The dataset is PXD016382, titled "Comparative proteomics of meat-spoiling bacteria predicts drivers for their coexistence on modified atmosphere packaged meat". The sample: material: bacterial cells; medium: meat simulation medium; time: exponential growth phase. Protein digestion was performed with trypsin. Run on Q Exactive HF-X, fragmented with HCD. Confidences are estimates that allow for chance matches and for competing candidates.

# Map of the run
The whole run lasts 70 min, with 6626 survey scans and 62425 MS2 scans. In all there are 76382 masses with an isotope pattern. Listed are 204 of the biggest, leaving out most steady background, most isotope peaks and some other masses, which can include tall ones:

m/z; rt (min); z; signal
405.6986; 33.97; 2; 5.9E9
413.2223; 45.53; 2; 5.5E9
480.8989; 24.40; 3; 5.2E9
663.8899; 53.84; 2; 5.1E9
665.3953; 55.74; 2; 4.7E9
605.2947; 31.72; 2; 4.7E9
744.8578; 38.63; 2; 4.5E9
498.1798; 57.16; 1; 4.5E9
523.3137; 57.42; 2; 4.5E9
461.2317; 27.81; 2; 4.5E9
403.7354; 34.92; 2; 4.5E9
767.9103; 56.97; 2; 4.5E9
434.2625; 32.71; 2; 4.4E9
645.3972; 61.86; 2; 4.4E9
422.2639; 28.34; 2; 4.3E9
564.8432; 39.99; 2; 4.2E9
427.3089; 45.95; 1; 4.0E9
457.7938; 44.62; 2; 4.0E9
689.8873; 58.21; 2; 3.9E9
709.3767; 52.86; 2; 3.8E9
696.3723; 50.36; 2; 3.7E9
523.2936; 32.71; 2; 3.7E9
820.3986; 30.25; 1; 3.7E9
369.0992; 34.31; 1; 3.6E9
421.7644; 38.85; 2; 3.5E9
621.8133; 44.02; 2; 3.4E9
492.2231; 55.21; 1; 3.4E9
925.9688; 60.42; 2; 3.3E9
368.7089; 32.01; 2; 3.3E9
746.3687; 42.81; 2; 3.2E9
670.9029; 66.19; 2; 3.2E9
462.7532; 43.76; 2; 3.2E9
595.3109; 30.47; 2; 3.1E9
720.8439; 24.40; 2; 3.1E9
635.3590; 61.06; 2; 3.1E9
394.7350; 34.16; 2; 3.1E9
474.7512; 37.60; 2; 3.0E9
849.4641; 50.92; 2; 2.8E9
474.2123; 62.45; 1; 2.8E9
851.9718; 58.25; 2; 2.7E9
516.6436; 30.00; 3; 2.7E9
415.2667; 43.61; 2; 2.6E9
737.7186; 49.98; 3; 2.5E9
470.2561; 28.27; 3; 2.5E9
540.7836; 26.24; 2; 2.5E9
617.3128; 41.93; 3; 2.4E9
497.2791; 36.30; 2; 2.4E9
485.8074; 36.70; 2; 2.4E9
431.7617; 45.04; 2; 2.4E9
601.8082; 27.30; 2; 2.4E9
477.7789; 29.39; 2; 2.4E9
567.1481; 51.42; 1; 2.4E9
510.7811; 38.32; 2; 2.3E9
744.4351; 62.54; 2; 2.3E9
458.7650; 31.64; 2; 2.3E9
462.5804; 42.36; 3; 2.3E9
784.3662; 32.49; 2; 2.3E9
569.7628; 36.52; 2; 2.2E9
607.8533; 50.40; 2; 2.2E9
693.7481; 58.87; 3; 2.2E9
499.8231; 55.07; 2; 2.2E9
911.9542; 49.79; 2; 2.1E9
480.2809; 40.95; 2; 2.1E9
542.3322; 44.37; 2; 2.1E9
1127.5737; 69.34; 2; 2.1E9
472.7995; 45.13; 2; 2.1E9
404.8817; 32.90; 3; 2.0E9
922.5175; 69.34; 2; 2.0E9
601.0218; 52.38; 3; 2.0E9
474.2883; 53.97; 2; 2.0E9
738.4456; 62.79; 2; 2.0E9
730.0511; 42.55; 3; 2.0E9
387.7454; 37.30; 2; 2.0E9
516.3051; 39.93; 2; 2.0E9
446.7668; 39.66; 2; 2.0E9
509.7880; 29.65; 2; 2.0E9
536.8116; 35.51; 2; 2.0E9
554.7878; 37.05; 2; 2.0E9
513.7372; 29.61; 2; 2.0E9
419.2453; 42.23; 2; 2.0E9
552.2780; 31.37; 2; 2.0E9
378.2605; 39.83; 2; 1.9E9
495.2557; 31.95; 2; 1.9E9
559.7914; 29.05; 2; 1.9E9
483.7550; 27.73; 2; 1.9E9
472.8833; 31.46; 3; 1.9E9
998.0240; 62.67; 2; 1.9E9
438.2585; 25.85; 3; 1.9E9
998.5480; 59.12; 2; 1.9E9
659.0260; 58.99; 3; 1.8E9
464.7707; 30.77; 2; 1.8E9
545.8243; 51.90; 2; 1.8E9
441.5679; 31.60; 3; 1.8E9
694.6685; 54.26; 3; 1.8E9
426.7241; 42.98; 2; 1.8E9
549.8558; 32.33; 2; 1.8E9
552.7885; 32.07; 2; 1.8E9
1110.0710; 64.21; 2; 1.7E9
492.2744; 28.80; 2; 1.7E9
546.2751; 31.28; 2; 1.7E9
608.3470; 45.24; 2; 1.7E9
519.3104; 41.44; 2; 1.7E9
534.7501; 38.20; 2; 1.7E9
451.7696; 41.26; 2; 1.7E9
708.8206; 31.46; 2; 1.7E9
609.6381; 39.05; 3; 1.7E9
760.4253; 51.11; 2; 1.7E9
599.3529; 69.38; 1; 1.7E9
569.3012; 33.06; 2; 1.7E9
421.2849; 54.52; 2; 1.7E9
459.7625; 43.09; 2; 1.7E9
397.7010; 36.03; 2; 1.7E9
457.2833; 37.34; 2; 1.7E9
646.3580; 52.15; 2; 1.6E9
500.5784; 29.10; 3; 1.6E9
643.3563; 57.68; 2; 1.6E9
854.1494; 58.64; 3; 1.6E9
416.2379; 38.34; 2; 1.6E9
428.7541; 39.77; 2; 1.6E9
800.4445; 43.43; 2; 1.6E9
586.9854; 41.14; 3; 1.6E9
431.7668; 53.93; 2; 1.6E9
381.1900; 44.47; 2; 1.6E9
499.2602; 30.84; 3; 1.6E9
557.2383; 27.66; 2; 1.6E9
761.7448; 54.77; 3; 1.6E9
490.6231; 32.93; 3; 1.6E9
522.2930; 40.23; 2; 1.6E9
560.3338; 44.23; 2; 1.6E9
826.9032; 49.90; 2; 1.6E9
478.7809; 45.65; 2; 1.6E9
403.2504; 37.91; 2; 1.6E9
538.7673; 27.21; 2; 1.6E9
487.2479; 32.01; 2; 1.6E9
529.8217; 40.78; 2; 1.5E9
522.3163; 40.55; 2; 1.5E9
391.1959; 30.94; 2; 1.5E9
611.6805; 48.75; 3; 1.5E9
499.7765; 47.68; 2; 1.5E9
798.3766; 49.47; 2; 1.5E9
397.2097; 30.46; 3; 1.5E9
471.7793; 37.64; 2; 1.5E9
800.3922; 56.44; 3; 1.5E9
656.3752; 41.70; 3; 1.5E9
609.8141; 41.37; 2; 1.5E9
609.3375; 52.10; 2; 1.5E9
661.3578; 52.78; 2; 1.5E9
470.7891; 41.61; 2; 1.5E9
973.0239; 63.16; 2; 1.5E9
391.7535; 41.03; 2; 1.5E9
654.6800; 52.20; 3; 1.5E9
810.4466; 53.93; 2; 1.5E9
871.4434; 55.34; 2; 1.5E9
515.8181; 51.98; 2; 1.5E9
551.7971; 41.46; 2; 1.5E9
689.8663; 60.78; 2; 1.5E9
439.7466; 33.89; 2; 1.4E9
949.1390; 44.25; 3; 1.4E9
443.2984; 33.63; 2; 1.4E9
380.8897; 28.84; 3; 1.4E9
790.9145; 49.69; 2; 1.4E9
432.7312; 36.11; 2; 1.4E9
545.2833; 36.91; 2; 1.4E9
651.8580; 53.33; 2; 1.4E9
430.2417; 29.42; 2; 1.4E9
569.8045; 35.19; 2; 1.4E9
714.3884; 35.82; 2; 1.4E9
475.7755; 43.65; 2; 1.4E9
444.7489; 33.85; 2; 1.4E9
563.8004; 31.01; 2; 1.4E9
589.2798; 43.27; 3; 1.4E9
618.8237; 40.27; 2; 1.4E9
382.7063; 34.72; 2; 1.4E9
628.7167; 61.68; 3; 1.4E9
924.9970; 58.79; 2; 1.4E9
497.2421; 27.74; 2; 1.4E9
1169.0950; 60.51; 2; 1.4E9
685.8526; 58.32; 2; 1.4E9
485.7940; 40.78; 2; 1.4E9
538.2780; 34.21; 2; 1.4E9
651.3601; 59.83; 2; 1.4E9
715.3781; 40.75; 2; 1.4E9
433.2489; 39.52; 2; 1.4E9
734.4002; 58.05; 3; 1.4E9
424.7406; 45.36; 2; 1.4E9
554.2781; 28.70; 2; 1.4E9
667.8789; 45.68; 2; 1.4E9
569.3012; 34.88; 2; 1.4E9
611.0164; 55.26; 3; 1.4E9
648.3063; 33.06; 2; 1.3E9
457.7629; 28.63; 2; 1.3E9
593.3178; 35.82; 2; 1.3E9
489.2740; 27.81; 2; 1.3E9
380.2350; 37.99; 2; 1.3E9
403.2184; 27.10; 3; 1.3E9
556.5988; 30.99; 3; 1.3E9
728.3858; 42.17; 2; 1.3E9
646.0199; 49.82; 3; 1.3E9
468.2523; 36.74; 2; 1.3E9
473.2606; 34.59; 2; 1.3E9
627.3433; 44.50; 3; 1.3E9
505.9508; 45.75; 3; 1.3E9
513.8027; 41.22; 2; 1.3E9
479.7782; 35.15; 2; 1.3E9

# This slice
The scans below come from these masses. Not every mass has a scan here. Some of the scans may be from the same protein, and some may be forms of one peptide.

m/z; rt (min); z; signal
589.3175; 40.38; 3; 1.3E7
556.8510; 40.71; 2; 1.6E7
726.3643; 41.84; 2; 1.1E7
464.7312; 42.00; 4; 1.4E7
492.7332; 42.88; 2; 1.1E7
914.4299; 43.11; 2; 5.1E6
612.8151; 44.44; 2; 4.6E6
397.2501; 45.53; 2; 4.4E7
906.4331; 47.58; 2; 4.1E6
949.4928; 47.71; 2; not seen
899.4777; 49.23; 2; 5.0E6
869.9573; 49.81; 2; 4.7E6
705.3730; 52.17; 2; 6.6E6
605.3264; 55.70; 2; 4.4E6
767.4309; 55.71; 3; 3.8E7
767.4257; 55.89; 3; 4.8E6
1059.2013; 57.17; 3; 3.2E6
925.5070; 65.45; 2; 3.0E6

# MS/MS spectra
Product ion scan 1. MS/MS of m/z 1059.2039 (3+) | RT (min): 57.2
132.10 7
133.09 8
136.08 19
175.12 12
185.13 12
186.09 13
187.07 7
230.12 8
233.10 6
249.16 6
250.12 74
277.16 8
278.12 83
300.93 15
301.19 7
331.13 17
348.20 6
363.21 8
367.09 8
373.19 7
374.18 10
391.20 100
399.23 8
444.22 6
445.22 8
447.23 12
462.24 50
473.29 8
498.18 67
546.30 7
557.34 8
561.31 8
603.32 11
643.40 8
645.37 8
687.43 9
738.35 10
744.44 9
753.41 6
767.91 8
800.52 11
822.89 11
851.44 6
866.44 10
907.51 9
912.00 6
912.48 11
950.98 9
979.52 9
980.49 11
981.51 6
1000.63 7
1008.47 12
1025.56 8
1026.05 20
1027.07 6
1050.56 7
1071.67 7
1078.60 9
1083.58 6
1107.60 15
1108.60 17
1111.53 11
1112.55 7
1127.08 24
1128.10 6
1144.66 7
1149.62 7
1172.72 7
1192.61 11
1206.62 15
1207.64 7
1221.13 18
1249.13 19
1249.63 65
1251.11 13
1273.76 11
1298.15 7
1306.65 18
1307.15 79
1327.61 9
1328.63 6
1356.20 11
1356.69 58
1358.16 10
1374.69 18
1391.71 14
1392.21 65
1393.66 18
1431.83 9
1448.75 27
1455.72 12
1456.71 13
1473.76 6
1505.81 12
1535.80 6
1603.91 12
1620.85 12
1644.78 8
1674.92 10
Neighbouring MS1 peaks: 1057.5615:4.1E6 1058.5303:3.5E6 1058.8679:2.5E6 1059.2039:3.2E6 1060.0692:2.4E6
Annotation:
ion	m/z
y1	175.12
y4	473.29
y6	643.40
y7	744.44
y8	907.51
y10	1107.60
y16++	912.00
y18++	1026.05
y20++	1127.08
y21++	1192.61
y22++	1221.13
y23++	1249.63
y24++	1307.15
y25++	1356.69
y26++	1392.21
y27++	1448.75
b2	278.12
b3	391.20
b4	462.24
b5	561.31
b10	1008.47
y24-H2O++	1298.15
b3-H2O	373.19
b3-NH3	374.18
b4-NH3	445.22
a2	250.12
a3	363.21
internal-YLA	348.20
internal-LAVD	399.23
Imm-Y	136.08
y10 isotope	1108.60
Peptide call: NYLAVDGGMSDN(deam)IRPALYDAEYTGILANR isolated at M+2 (confidence 90%)
From: Diaminopimelate decarboxylase (lysA, A0AAW9KA19)

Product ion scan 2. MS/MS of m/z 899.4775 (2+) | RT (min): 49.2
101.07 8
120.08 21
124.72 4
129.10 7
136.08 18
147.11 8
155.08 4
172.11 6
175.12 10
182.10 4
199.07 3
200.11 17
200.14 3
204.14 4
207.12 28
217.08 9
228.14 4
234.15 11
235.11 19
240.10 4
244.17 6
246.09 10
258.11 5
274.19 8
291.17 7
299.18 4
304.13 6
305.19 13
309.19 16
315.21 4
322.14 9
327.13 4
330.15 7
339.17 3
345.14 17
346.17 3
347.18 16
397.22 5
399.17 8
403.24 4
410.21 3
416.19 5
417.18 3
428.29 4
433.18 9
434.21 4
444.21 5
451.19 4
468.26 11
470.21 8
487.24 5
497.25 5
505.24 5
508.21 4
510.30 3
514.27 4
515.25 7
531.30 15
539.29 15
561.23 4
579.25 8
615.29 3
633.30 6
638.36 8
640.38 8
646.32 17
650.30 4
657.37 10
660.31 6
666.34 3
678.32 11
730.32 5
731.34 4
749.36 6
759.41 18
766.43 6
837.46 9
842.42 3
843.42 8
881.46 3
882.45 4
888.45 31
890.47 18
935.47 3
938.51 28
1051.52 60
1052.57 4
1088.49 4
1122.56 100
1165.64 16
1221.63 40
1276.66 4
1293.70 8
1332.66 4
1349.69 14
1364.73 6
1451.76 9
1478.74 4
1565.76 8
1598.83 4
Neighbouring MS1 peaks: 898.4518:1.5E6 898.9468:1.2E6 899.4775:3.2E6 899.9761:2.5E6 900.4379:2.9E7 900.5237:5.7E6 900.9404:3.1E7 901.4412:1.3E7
Annotation:
ion	m/z
y1	147.11
y2	234.15
y3	305.19
y5	539.29
y6	638.36
y7	766.43
y8	837.46
y9	938.51
y11	1165.64
y12	1293.70
y13	1364.73
y14	1451.76
y15	1598.83
b2	200.11
b3	347.18
b4	434.21
b5	505.24
b6	633.30
y1-H2O	129.10
y12-NH3	1276.66
b2-H2O	182.10
b3-NH3	330.15
b4-NH3	417.18
b5-H2O	487.24
b6-H2O	615.29
b7-NH3	730.32
b8-H2O	842.42
b8-NH3	843.42
a1	101.07
a2	172.11
precursor-H2O++	890.47
internal-AQV	299.18
internal-YAS-H2O	304.13
internal-YAS	322.14
Imm-F	120.08
Imm-Y	136.08
Peptide call: QAFSAQNITAQVAYASK (confidence 90%)
From: Diaminopimelate decarboxylase (lysA, A0AAW9KA19)

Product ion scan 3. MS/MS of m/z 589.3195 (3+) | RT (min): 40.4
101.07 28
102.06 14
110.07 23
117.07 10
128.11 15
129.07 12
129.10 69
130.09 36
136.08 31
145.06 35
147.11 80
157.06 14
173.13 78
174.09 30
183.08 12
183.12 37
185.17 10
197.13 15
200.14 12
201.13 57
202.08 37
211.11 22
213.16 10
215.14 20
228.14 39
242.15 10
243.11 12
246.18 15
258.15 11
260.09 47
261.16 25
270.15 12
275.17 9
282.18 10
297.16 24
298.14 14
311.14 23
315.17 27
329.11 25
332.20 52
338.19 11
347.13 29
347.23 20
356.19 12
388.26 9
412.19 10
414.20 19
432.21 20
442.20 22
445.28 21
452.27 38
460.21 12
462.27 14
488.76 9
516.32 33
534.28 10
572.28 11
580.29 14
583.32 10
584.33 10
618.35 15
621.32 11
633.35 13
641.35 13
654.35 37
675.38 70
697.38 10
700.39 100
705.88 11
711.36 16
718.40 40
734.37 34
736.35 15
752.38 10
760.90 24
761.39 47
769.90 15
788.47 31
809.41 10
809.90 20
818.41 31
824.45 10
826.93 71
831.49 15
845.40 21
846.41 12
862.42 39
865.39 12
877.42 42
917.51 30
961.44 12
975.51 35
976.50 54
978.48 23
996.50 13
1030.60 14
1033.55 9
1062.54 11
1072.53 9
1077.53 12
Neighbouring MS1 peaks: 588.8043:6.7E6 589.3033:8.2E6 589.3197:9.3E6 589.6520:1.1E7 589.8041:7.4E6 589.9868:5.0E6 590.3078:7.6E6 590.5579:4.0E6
Annotation:
ion	m/z
y1	147.11
y2	246.18
y3	347.23
y4	462.27
y6	618.35
y7	675.38
y8	788.47
y9	917.51
y10	1030.60
y11++	584.33
y12++	641.35
y13++	705.88
y14++	769.90
y15++	826.93
b2	228.14
b6	736.35
b8	978.48
y1-H2O	129.10
y1-NH3	130.09
y14-H2O++	760.90
y14-NH3++	761.39
y15-NH3++	818.41
b2-NH3	211.11
a2	200.14
precursor-H2O+++	583.32
Imm-Q	101.07
Imm-E	102.06
Imm-H	110.07
Peptide call: INQENHLEIGGVDTVK (confidence 90%)
From: Diaminopimelate decarboxylase (lysA, A0AAW9KA19)

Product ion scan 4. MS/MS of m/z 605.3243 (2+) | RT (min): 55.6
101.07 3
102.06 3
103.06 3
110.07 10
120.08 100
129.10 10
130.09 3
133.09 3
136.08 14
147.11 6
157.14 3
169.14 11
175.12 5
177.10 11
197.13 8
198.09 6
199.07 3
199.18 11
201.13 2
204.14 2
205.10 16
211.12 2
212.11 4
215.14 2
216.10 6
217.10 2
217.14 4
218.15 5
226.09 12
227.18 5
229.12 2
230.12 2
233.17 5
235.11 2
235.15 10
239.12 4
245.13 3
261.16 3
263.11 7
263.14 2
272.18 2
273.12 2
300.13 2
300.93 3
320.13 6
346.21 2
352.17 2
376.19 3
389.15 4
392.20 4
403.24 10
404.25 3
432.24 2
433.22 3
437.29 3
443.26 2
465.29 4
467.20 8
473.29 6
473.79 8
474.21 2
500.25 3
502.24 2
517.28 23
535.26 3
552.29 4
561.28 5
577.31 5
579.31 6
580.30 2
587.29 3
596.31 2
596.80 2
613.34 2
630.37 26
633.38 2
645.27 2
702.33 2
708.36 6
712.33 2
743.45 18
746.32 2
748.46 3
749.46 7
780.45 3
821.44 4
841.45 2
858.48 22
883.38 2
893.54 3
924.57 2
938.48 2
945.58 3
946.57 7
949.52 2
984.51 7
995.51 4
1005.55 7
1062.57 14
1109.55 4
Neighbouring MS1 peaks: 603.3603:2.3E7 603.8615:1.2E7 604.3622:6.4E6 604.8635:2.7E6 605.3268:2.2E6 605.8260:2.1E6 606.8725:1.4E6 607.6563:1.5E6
Annotation:
ion	m/z
y1	147.11
y2	218.15
y3	346.21
y4	403.24
y5	517.28
y6	630.37
y7	743.45
y8	858.48
y9	1005.55
y10	1062.57
b2	205.10
b3	352.17
b4	467.20
y1-H2O	129.10
y1-NH3	130.09
y2-NH3	201.13
y5-NH3	500.25
y6-NH3	613.34
y8-NH3	841.45
a2	177.10
internal-LL-CO	199.18
internal-LL	227.18
internal-DL	229.12
internal-FD	263.11
internal-NGQ	300.13
internal-GFD	320.13
internal-FDL	376.19
internal-GFDL	433.22
Imm-Q	101.07
Imm-F	120.08
Peptide call: FGFDLLNGQAK (confidence 99%)
From: Diaminopimelate decarboxylase (lysA, A0AAW9KA19)

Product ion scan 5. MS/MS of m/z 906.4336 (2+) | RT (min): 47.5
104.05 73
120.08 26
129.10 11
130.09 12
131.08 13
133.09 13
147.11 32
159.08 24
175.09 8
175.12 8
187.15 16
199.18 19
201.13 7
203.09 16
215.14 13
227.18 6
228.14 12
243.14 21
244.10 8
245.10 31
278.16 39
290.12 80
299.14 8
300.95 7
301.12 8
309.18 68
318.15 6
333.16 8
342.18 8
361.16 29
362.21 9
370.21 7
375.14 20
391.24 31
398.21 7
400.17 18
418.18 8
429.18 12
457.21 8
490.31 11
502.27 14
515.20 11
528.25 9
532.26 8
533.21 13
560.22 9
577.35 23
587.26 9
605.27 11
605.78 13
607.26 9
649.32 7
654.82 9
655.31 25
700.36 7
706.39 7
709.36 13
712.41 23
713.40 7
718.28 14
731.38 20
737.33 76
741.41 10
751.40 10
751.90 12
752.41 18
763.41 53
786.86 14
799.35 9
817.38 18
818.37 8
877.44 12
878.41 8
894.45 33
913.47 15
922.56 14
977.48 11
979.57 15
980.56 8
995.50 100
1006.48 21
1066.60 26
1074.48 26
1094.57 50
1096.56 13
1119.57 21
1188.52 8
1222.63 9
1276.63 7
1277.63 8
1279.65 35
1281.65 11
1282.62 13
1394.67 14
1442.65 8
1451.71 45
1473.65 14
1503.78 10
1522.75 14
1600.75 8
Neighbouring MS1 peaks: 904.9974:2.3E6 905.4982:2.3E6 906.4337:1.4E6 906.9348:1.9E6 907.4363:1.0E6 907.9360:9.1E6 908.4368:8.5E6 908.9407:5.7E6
Annotation:
ion	m/z
y1	147.11
y2	278.16
y3	391.24
y4	490.31
y5	577.35
y6	706.39
y7	763.41
y8	894.45
y9	995.50
y10	1094.57
y11	1222.63
y12	1279.65
y13	1394.67
y14	1451.71
y15	1522.75
b2	159.08
b3	290.12
b4	361.16
b5	418.18
b6	533.21
y1-H2O	129.10
y1-NH3	130.09
b5-H2O	400.17
b6-H2O	515.20
b9-H2O	799.35
a2	131.08
a4	333.16
internal-AM-CO	175.09
internal-VT	201.13
internal-AM	203.09
internal-QV	228.14
internal-AGD	244.10
internal-DGQ	301.12
internal-MAGD	375.14
Imm-M	104.05
Peptide call: SAMAGDGQVTMGESVIMK (confidence 99%)
From: ATP-dependent protease subunit HslV (hslV, A0AAW9K8L6)

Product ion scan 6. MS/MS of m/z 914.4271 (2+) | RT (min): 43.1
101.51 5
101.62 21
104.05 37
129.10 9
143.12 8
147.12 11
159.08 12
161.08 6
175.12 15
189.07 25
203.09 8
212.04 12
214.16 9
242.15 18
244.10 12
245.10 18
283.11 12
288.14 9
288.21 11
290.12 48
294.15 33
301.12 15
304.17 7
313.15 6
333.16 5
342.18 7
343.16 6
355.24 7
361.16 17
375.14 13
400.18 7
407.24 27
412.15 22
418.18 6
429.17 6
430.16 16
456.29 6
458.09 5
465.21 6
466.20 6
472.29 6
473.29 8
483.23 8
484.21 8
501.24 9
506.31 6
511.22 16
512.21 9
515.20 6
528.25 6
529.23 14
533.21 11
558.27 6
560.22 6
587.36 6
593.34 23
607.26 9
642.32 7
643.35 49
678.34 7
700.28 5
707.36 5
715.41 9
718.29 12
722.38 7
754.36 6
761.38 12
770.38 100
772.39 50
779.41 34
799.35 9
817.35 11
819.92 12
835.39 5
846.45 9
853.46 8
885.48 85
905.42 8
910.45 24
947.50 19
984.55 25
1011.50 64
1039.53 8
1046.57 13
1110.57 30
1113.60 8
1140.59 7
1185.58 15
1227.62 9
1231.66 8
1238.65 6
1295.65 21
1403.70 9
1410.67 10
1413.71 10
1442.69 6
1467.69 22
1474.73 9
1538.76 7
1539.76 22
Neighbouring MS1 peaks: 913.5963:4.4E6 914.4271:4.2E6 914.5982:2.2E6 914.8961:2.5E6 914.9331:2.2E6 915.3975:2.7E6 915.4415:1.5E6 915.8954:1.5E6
Compared with scan 5, this peptide measures about 15.99 Da heavier. Recurring here: that scan's b2, b3, b4, b5, b6 and y1. Moved by the same mass: that scan's y2 to 294.15, y3 to 407.24, y4 to 506.31, y5 to 593.34, y6 to 722.38.
Annotation:
ion	m/z
y1	147.12
y2	294.15
y3	407.24
y4	506.31
y5	593.34
y6	722.38
y7	779.41
y8	910.45
y9	1011.50
y10	1110.57
y12	1295.65
y13	1410.67
y14	1467.69
y15	1538.76
y16++	835.39
b2	159.08
b3	290.12
b4	361.16
b5	418.18
b6	533.21
b8	718.29
b9	817.35
y1-H2O	129.10
y7-CH4SO	715.41
y8-CH4SO	846.45
y9-CH4SO	947.50
y10-CH4SO	1046.57
y14-CH4SO	1403.70
y15-CH4SO	1474.73
b6-H2O	515.20
b8-H2O	700.28
b9-H2O	799.35
a4	333.16
precursor-H2O++	905.42
internal-AGD	244.10
internal-DGQ	301.12
internal-MAGD	375.14
Imm-M	104.05
Peptide call: SAMAGDGQVTMGESVIM(ox)K (confidence 99%)
From: ATP-dependent protease subunit HslV (hslV, A0AAW9K8L6)
Probable co-eluting peptide: GMVPSGASTGEHEAVELR, 2+, precursor 913.96. Ions: y1 175.12, b2 189.07, b3 288.14, y2 288.21, y5 587.36, y7 853.46, y9 1039.53, y11 1227.62, y14 1442.69, y15 1539.76

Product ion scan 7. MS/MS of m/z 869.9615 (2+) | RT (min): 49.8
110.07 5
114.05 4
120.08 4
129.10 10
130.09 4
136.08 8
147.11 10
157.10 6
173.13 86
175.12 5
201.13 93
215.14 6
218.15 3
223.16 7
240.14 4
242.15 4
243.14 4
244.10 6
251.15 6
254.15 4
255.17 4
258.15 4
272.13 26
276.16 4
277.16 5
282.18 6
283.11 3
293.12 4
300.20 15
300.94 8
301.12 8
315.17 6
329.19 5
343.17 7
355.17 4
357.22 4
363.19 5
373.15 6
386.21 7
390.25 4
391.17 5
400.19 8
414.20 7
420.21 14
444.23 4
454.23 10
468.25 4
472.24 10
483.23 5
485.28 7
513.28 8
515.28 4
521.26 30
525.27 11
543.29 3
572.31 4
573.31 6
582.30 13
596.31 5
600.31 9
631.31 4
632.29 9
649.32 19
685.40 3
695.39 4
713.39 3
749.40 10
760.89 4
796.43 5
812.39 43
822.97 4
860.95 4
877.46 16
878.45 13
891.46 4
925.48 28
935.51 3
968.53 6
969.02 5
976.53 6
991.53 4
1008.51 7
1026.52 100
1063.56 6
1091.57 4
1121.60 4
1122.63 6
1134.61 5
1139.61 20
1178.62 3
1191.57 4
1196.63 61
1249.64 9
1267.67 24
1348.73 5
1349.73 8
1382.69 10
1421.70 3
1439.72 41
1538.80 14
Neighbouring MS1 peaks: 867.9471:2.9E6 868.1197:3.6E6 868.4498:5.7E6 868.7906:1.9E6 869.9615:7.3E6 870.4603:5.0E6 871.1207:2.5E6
Annotation:
ion	m/z
y1	147.11
y2	276.16
y3	363.19
y4	420.21
y5	521.26
y6	649.32
y7	812.39
y8	925.48
y9	1026.52
y10	1139.61
y11	1196.63
y12	1267.67
y13	1382.69
y14	1439.72
y15	1538.80
b2	201.13
b3	300.20
b4	357.22
b5	472.24
b6	543.29
b7	600.31
b8	713.39
y1-H2O	129.10
y1-NH3	130.09
y2-H2O	258.15
y6-H2O	631.31
y6-NH3	632.29
y9-H2O	1008.51
y10-H2O	1121.60
y11-H2O	1178.62
y14-H2O	1421.70
y15-H2O++	760.89
b3-H2O	282.18
b5-H2O	454.23
b6-H2O	525.27
b7-H2O	582.30
b8-H2O	695.39
b9-H2O	796.43
a2	173.13
a7	572.31
a8	685.40
precursor-H2O++	860.95
internal-VG	157.10
internal-IT	215.14
internal-AGI	242.15
internal-GDA	244.10
internal-VGD	272.13
internal-LY	277.16
internal-GDAG	301.12
internal-VGDA	343.17
Imm-Y	136.08
Peptide call: SIVGDAGITLYQTGSEK (confidence 99%)
From: Diaminopimelate decarboxylase (lysA, A0AAW9KA19)

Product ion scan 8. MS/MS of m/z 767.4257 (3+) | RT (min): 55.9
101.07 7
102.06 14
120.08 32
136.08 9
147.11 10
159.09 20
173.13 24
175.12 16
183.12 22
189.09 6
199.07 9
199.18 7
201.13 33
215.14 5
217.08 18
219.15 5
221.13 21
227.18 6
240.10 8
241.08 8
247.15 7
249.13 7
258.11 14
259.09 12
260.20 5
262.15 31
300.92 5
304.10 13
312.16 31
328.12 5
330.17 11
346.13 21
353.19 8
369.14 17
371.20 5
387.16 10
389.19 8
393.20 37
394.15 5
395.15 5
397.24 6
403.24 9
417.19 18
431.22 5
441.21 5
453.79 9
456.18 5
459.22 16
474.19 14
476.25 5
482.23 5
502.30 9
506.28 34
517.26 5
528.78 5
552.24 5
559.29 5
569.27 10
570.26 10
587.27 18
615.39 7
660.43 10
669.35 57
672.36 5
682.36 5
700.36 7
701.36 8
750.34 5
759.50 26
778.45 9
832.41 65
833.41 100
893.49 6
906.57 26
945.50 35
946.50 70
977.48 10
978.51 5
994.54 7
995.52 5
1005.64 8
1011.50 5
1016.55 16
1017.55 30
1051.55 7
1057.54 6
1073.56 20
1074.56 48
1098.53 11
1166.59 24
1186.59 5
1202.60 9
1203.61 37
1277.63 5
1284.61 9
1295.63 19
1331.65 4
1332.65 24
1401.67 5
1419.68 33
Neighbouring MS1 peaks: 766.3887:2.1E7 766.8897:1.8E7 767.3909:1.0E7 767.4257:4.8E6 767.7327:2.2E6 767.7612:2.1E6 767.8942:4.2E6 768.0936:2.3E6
Annotation:
ion	m/z
y1	175.12
y3	403.24
y4	502.30
y5	615.39
y6	778.45
y7	893.49
y8	994.54
y9	1051.55
y10	1166.59
y11	1295.63
b6	660.43
b7	759.50
b8	906.57
b8++	453.79
b9	1005.64
y11-H2O	1277.63
Imm-E	102.06
Imm-F	120.08
Imm-Y	136.08
Peptide call: IPRPPVVFVEN(deam)GTDYLVVER (confidence 99%)
From: Diaminopimelate decarboxylase (lysA, A0AAW9KA19)

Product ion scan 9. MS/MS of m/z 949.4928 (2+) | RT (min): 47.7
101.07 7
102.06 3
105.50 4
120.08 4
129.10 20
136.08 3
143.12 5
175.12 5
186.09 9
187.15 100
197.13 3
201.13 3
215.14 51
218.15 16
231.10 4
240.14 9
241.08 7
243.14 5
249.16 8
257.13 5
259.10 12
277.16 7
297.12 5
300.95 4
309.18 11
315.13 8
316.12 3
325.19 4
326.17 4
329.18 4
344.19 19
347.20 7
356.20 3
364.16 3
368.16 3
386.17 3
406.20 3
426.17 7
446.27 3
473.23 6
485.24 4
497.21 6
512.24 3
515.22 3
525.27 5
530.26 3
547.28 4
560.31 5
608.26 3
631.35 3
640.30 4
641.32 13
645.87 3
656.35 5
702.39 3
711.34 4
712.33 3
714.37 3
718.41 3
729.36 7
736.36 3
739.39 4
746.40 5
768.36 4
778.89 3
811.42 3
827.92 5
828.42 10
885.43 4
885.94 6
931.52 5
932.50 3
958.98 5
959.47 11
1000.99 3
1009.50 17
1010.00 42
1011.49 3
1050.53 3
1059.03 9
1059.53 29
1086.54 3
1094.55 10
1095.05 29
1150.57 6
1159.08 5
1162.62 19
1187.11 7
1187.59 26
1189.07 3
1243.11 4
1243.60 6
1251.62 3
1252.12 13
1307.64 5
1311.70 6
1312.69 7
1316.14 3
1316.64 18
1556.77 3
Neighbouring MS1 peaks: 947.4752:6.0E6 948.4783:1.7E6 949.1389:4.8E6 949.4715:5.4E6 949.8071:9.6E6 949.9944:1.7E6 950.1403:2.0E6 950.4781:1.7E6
Annotation:
ion	m/z
y1	175.12
y6	768.36
y10	1162.62
y11++	645.87
y14++	811.42
b2	277.16
b3	406.20
b5	608.26
b6	736.36
a2	249.16
Imm-E	102.06
Imm-Y	136.08
Peptide call: YIESDKPLAISEYVDR (confidence 90%)
From: Diaminopimelate decarboxylase (lysA, A0AAW9KA19)
Probable co-eluting peptide: TLEEGQAVTFDVEDGNRGPQAANVEKA, 3+, precursor 949.14. Ions: b2 215.14, y2 218.15, b3 344.19, y3 347.20, y4 446.27, b4 473.23, y5 560.31, y6 631.35, y7 702.39, b8 828.42, y13 1311.70

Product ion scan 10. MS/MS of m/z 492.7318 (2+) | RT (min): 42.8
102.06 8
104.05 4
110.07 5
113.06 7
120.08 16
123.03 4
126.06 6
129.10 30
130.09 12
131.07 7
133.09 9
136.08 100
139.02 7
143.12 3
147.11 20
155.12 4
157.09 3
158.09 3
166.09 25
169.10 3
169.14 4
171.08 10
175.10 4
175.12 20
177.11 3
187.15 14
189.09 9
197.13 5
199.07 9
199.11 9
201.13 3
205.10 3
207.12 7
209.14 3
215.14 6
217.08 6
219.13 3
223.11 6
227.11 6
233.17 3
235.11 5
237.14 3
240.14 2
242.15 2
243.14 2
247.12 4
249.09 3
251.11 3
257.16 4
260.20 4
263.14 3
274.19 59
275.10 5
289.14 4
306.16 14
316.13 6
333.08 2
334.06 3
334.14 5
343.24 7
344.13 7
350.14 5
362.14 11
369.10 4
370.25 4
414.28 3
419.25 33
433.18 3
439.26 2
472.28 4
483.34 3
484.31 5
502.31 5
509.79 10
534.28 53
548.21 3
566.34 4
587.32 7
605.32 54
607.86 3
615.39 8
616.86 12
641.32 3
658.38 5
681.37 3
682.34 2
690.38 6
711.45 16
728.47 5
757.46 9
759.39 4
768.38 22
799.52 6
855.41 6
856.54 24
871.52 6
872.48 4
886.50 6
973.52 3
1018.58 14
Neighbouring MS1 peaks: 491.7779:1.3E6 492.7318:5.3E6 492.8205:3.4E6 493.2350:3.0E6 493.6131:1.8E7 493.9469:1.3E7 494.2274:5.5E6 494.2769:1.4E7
Annotation:
ion	m/z
y1	175.12
y2	306.16
y3	419.25
y4	534.28
y5	605.32
y6	768.38
y7	855.41
b2	217.08
y1-NH3	158.09
y2-NH3	289.14
b2-H2O	199.07
b3-H2O	362.14
b4-H2O	433.18
b5-H2O	548.21
a1	102.06
a2	189.09
internal-YAD	350.14
Imm-M	104.05
Imm-Y	136.08
Peptide call: ESYADLMR (confidence 99%)
From: Diaminopimelate decarboxylase (lysA, A0AAW9KA19)

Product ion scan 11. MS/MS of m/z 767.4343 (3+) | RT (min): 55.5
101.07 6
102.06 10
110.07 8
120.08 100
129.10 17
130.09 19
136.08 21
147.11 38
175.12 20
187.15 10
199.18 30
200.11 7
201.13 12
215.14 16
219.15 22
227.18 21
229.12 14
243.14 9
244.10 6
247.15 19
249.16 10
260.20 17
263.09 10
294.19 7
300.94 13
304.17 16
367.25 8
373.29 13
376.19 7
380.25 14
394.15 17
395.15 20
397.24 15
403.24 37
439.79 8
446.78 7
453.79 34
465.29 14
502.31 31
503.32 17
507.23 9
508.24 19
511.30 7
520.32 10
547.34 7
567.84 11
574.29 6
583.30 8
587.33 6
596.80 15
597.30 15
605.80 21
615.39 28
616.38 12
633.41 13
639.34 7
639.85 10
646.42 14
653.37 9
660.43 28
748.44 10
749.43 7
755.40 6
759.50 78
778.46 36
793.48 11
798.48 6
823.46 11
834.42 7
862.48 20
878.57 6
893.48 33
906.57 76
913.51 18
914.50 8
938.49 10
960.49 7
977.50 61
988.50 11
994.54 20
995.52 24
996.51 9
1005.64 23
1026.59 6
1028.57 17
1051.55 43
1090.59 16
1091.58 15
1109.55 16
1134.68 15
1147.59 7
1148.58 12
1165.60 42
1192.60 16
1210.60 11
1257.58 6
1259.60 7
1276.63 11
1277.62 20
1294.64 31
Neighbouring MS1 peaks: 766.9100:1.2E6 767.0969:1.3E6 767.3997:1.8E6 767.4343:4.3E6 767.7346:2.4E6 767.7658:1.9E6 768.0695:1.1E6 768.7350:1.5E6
Annotation:
ion	m/z
y1	175.12
y2	304.17
y3	403.24
y4	502.31
y5	615.39
y6	778.46
y7	893.48
y8	994.54
y9	1051.55
y10	1165.60
y10++	583.30
y11	1294.64
b3	367.25
b6	660.43
b7	759.50
b7++	380.25
b8	906.57
b8++	453.79
b9	1005.64
b9++	503.32
b10	1134.68
b10++	567.84
b12++	653.37
y8-NH3	977.50
y10-H2O	1147.59
y10-NH3	1148.58
y10-H2O++	574.29
y11-H2O	1276.63
y11-NH3	1277.62
a8	878.57
internal-VE-CO	201.13
internal-VF-CO	219.15
internal-VE	229.12
internal-EN	244.10
internal-VF	247.15
internal-PPV	294.19
internal-PRPPV	547.34
internal-PRPPVV	646.42
Imm-E	102.06
Imm-F	120.08
Imm-Y	136.08
Peptide call: IPRPPVVFVENGTDYLVVER isolated at M+1 (confidence 99%)
From: Diaminopimelate decarboxylase (lysA, A0AAW9KA19)

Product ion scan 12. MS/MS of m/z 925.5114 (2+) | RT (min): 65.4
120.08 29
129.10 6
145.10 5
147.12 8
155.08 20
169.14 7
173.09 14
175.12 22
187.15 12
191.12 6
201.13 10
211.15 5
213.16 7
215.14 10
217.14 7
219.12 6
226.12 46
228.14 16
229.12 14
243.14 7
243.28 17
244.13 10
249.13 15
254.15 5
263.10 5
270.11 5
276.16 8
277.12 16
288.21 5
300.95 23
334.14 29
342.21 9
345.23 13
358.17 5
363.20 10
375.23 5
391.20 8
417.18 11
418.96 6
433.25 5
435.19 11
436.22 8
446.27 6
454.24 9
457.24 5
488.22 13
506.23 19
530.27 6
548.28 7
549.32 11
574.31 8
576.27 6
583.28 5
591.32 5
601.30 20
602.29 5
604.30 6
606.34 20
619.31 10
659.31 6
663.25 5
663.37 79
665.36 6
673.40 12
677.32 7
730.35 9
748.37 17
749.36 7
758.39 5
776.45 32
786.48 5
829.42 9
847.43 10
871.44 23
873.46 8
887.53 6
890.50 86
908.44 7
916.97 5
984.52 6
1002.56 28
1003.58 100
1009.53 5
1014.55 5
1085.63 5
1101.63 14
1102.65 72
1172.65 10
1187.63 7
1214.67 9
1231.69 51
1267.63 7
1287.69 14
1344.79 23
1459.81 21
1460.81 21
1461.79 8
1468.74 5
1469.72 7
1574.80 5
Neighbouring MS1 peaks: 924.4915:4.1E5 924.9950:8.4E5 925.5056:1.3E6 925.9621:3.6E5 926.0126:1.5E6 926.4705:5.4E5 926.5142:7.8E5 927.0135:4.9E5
Annotation:
ion	m/z
y1	175.12
y2	288.21
y3	345.23
y5	549.32
y6	606.34
y7	663.37
y8	776.45
y9	890.50
y10	1003.58
y11	1102.65
y12	1231.69
y13	1344.79
y14	1459.81
b2	173.09
b3	244.13
b4	391.20
b5	506.23
b6	619.31
b7	748.37
b8	847.43
y11-NH3	1085.63
y12-NH3	1214.67
b2-H2O	155.08
b3-H2O	226.12
b5-H2O	488.22
b6-H2O	601.30
b7-H2O	730.35
b8-H2O	829.42
a2	145.10
a4	363.20
a6	591.32
internal-AF-CO	191.12
internal-DL-CO	201.13
internal-VL	213.16
internal-LE-CO	215.14
internal-AF	219.12
internal-LN	228.14
internal-DL	229.12
internal-LE	243.14
internal-FD	263.10
internal-LEV	342.21
internal-DLE	358.17
internal-DLEV	457.24
Imm-F	120.08
y14 isotope	1460.81
Peptide call: ATAFDLEVLNLGGGFGIR (confidence 99%)
From: Diaminopimelate decarboxylase (lysA, A0AAW9KA19)
Probable co-eluting peptide: FEGTEDAVDTIVQAVEK, 2+, precursor 925.96. Ions: y1 147.12, b2 277.12, b3 334.14, y3 375.23, b4 435.19, y4 446.27, y6 673.40, y7 786.48, y8 887.53, y9 1002.56, y10 1101.63, y12 1287.69

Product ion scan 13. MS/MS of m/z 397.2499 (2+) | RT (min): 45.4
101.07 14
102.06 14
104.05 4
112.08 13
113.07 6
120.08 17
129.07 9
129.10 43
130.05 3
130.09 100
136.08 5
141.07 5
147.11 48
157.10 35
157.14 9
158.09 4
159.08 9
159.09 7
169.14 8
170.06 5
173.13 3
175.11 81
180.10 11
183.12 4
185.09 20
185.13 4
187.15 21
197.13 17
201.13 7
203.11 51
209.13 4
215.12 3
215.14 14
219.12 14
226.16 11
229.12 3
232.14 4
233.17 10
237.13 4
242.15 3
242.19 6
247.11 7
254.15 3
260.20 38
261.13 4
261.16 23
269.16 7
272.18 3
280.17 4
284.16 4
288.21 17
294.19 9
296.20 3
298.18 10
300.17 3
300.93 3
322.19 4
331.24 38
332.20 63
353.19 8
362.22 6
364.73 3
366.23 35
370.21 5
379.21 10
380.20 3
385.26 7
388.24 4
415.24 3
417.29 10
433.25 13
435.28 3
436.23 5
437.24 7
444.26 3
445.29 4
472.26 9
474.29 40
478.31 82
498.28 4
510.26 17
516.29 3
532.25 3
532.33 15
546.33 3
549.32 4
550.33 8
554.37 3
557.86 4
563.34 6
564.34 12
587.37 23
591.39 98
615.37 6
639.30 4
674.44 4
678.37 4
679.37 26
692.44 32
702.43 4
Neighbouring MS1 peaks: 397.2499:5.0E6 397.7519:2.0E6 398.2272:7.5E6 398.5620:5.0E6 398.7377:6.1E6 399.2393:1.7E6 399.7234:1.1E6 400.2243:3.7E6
Annotation:
ion	m/z
y1	147.11
y2	260.20
y3	331.24
y4	478.31
y5	591.39
y5++	296.20
y6	692.44
b2	203.11
y1-H2O	129.10
y1-NH3	130.09
y2-H2O	242.19
y6-H2O	674.44
b2-H2O	185.09
b3-H2O	298.18
b5-H2O	516.29
a2	175.11
precursor-H2O++	388.24
internal-AI-CO	157.14
internal-AI	185.13
internal-TI-CO	187.15
internal-TI-H2O	197.13
internal-TI	215.14
internal-FA	219.12
internal-IF-CO	233.17
internal-IF	261.16
internal-IFA	332.20
internal-TIFA	433.25
Imm-F	120.08
Peptide call: TTIFAIK (confidence 99%)
From: ATP-dependent protease subunit HslV (hslV, A0AAW9K8L6)

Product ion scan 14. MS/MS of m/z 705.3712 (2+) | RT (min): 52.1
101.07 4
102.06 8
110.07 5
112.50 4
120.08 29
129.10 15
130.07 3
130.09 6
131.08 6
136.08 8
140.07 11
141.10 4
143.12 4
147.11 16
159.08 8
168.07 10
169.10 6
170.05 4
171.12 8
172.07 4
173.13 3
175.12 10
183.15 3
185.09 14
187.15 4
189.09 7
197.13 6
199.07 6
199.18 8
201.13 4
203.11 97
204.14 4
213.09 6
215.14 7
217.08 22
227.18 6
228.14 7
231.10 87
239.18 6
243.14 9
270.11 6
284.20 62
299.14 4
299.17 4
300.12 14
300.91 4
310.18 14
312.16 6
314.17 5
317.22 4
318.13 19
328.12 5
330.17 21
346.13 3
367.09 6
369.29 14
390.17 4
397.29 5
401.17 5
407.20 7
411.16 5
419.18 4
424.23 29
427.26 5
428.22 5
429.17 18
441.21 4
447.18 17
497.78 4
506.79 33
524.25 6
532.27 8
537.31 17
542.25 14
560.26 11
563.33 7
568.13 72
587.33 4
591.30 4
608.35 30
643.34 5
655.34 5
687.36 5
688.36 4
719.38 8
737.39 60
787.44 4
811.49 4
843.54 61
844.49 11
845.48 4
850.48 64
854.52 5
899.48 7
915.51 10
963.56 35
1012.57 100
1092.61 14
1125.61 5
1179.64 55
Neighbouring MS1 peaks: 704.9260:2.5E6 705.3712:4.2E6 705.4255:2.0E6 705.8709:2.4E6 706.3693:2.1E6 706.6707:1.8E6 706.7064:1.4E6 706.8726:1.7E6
Annotation:
ion	m/z
y1	147.11
y2	310.18
y3	424.23
y4	537.31
y5	608.35
y6	737.39
y7	850.48
y8	963.56
y9	1092.61
y10	1179.64
b2	231.10
b3	318.13
b4	447.18
b5	560.26
y1-H2O	129.10
y1-NH3	130.09
y3-NH3	407.20
y6-H2O	719.38
b2-H2O	213.09
b3-H2O	300.12
b4-H2O	429.17
b5-H2O	542.25
b6-H2O	655.34
a2	203.11
a4	419.18
a5	532.27
internal-ES-CO	189.09
internal-ES-H2O	199.07
internal-LI-CO	199.18
internal-EL-CO	215.14
internal-ES	217.08
internal-LI	227.18
internal-LN	228.14
internal-EL	243.14
internal-ALN	299.17
internal-SEL-H2O	312.16
internal-IEA	314.17
internal-ESE-H2O	328.12
internal-SEL	330.17
internal-ESE	346.13
internal-LIEA	427.26
internal-EALN	428.22
Imm-E	102.06
Imm-Y	136.08
Peptide call: TESELIEALNYK (confidence 99%)
From: Diaminopimelate decarboxylase (lysA, A0AAW9KA19)
Probable co-eluting peptide: LGIIPAGTVNNLAR, 2+, precursor 704.93. Ions: b2 171.12, y1 175.12, b3 284.20, b4 397.29, y5 587.33, y9 915.51, y10 1012.57

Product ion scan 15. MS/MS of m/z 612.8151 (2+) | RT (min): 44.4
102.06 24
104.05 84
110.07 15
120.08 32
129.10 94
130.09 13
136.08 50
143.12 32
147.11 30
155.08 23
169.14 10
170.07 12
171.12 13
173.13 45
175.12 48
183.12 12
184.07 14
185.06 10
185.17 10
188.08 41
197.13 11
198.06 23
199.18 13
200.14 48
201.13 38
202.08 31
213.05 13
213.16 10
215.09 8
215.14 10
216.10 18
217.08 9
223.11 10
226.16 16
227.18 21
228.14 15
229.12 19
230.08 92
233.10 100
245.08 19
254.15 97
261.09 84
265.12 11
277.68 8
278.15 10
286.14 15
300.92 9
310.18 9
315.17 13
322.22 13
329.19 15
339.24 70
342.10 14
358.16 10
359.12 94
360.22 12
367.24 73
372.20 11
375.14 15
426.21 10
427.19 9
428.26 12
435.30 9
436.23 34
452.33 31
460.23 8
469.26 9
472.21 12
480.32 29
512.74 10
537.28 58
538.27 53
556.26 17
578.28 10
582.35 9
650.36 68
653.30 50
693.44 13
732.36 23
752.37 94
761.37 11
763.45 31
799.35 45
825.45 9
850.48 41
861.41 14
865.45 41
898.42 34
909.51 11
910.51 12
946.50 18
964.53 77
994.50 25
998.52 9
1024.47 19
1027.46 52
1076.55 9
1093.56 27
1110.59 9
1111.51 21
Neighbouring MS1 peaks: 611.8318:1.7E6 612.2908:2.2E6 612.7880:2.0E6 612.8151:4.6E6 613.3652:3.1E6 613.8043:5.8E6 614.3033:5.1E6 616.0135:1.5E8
Annotation:
ion	m/z
y1	147.11
y2	278.15
y4	436.23
y5	537.28
y6	650.36
y7	763.45
y8	850.48
y9	964.53
y10	1093.56
b2	261.09
b3	375.14
y1-H2O	129.10
y1-NH3	130.09
y10-NH3	1076.55
a2	233.10
internal-NSL	315.17
internal-NSLL	428.26
Imm-E	102.06
Imm-M	104.05
Peptide call: MENSLLTGTMK (confidence 90%)
From: Diaminopimelate decarboxylase (lysA, A0AAW9KA19)
Probable co-eluting peptide: NDEIVDTFDR, 2+, precursor 612.29. Ions: y1 175.12, b2 230.08, b3 359.12, b4 472.21, y4 538.27, y5 653.30, y6 752.37, y7 865.45, y8 994.50

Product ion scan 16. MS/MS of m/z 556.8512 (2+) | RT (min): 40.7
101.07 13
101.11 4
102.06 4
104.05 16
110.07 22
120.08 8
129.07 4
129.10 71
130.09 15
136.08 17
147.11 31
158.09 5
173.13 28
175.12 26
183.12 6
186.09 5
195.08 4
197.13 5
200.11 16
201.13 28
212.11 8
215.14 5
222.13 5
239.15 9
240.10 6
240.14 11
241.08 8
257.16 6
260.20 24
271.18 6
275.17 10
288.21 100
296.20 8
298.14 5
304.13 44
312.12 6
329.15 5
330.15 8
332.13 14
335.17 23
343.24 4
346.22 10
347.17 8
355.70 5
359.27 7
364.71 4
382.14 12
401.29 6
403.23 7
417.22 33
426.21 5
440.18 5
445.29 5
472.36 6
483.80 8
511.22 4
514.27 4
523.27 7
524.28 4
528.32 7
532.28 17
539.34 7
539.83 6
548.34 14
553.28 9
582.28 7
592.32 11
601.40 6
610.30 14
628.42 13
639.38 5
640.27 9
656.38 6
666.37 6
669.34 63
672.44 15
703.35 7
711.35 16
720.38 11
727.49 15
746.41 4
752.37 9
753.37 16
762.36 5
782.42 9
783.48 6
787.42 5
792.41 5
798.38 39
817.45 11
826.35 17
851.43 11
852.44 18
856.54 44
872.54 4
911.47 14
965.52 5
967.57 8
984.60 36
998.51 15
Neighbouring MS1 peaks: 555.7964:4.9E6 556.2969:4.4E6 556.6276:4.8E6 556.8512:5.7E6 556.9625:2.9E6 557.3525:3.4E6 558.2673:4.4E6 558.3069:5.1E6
Annotation:
ion	m/z
y1	175.12
y2	288.21
y3	401.29
y5	628.42
y6	727.49
y7	856.54
y8	984.60
b2	257.16
y1-NH3	158.09
y2-NH3	271.18
y8-NH3	967.57
y8-H2O++	483.80
b2-H2O	239.15
b2-NH3	240.14
a1	101.11
Imm-Q	101.07
Imm-E	102.06
Peptide call: KQEVNILLR (confidence 99%)
From: Diaminopimelate decarboxylase (lysA, A0AAW9KA19)
Probable co-eluting peptide: KTSQITSAMQM(ox)VAGAK, 3+, precursor 556.63. Ions: y1 147.11, y3 275.17, y4 346.22, y5 445.29, y6 592.32, y7 720.38, b7 746.41, b8 817.45

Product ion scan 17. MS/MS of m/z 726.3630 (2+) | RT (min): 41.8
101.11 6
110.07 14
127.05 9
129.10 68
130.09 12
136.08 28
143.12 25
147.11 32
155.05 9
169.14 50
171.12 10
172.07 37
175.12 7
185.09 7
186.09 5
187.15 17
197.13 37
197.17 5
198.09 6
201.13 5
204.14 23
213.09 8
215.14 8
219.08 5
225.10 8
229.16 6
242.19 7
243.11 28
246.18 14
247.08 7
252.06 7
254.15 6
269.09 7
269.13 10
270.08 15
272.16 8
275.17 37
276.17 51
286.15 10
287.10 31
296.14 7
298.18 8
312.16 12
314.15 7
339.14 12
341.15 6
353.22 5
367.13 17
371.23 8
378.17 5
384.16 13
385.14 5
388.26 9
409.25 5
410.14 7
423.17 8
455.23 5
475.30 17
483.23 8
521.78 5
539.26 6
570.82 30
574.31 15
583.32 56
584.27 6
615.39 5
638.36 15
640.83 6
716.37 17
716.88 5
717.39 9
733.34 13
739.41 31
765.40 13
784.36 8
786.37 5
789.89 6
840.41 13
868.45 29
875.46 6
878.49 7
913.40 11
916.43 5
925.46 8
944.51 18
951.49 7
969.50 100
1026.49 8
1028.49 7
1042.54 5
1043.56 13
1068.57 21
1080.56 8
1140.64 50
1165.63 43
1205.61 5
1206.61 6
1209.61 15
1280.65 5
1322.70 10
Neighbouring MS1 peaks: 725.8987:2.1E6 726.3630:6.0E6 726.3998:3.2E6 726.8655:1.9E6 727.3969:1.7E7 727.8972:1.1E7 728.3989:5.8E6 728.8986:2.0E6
Annotation:
ion	m/z
y1	147.11
y2	204.14
y3	275.17
y4	388.26
y5	475.30
y6	638.36
y7	739.41
y8	868.45
y9	969.50
y10	1068.57
y11	1165.63
y11++	583.32
y12	1280.65
y12++	640.83
b2	172.07
b3	287.10
b4	384.16
b5	483.23
y1-H2O	129.10
y1-NH3	130.09
y4-NH3	371.23
y9-H2O	951.49
y11-H2O++	574.31
b2-NH3	155.05
b3-H2O	269.09
b3-NH3	270.08
b4-NH3	367.13
a5	455.23
internal-PV-CO	169.14
internal-DP-CO	185.09
internal-PV	197.13
internal-VT	201.13
internal-DP	213.09
internal-SIA-H2O	254.15
internal-SIA	272.16
internal-PVT	298.18
internal-DPV	312.16
Imm-K	101.11
Imm-Y	136.08
Peptide call: GNDPVTETYSIAGK (confidence 99%)
From: Diaminopimelate decarboxylase (lysA, A0AAW9KA19)

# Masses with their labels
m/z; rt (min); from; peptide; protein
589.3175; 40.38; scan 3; INQENHLEIGGVDTVK; lysA
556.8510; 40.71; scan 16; KQEVNILLR; lysA
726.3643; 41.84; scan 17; GNDPVTETYSIAGK; lysA
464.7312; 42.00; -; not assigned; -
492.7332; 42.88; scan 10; ESYADLMR; lysA
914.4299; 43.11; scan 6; SAMAGDGQVTMGESVIM(ox)K; hslV
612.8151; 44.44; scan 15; MENSLLTGTMK; lysA
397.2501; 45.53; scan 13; TTIFAIK; hslV
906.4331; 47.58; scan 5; SAMAGDGQVTMGESVIMK; hslV
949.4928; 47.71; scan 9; YIESDKPLAISEYVDR; lysA
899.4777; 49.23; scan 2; QAFSAQNITAQVAYASK; lysA
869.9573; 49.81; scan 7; SIVGDAGITLYQTGSEK; lysA
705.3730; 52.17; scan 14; TESELIEALNYK; lysA
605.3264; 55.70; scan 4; FGFDLLNGQAK; lysA
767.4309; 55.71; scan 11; IPRPPVVFVENGTDYLVVER isolated at M+1; lysA
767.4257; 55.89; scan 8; IPRPPVVFVEN(deam)GTDYLVVER; lysA
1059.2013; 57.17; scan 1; NYLAVDGGMSDN(deam)IRPALYDAEYTGILANR isolated at M+2; lysA
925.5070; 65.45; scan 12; ATAFDLEVLNLGGGFGIR; lysA

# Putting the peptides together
- Scans 1, 2, 3, 4, 7, 8, 9, 10, 11, 12, 14, 15, 16 and 17: 13 peptides of Diaminopimelate decarboxylase (lysA, A0AAW9KA19). These scans cover residues 1-27, 53-69, 116-127, 150-158, 180-190, 238-271, 297-313, 320-362 and 404-431 of its 439 residues.
- Scans 5, 6 and 13: 2 peptides of ATP-dependent protease subunit HslV (hslV, A0AAW9K8L6). These scans cover residues 7-13 and 18-35 of its 179 residues.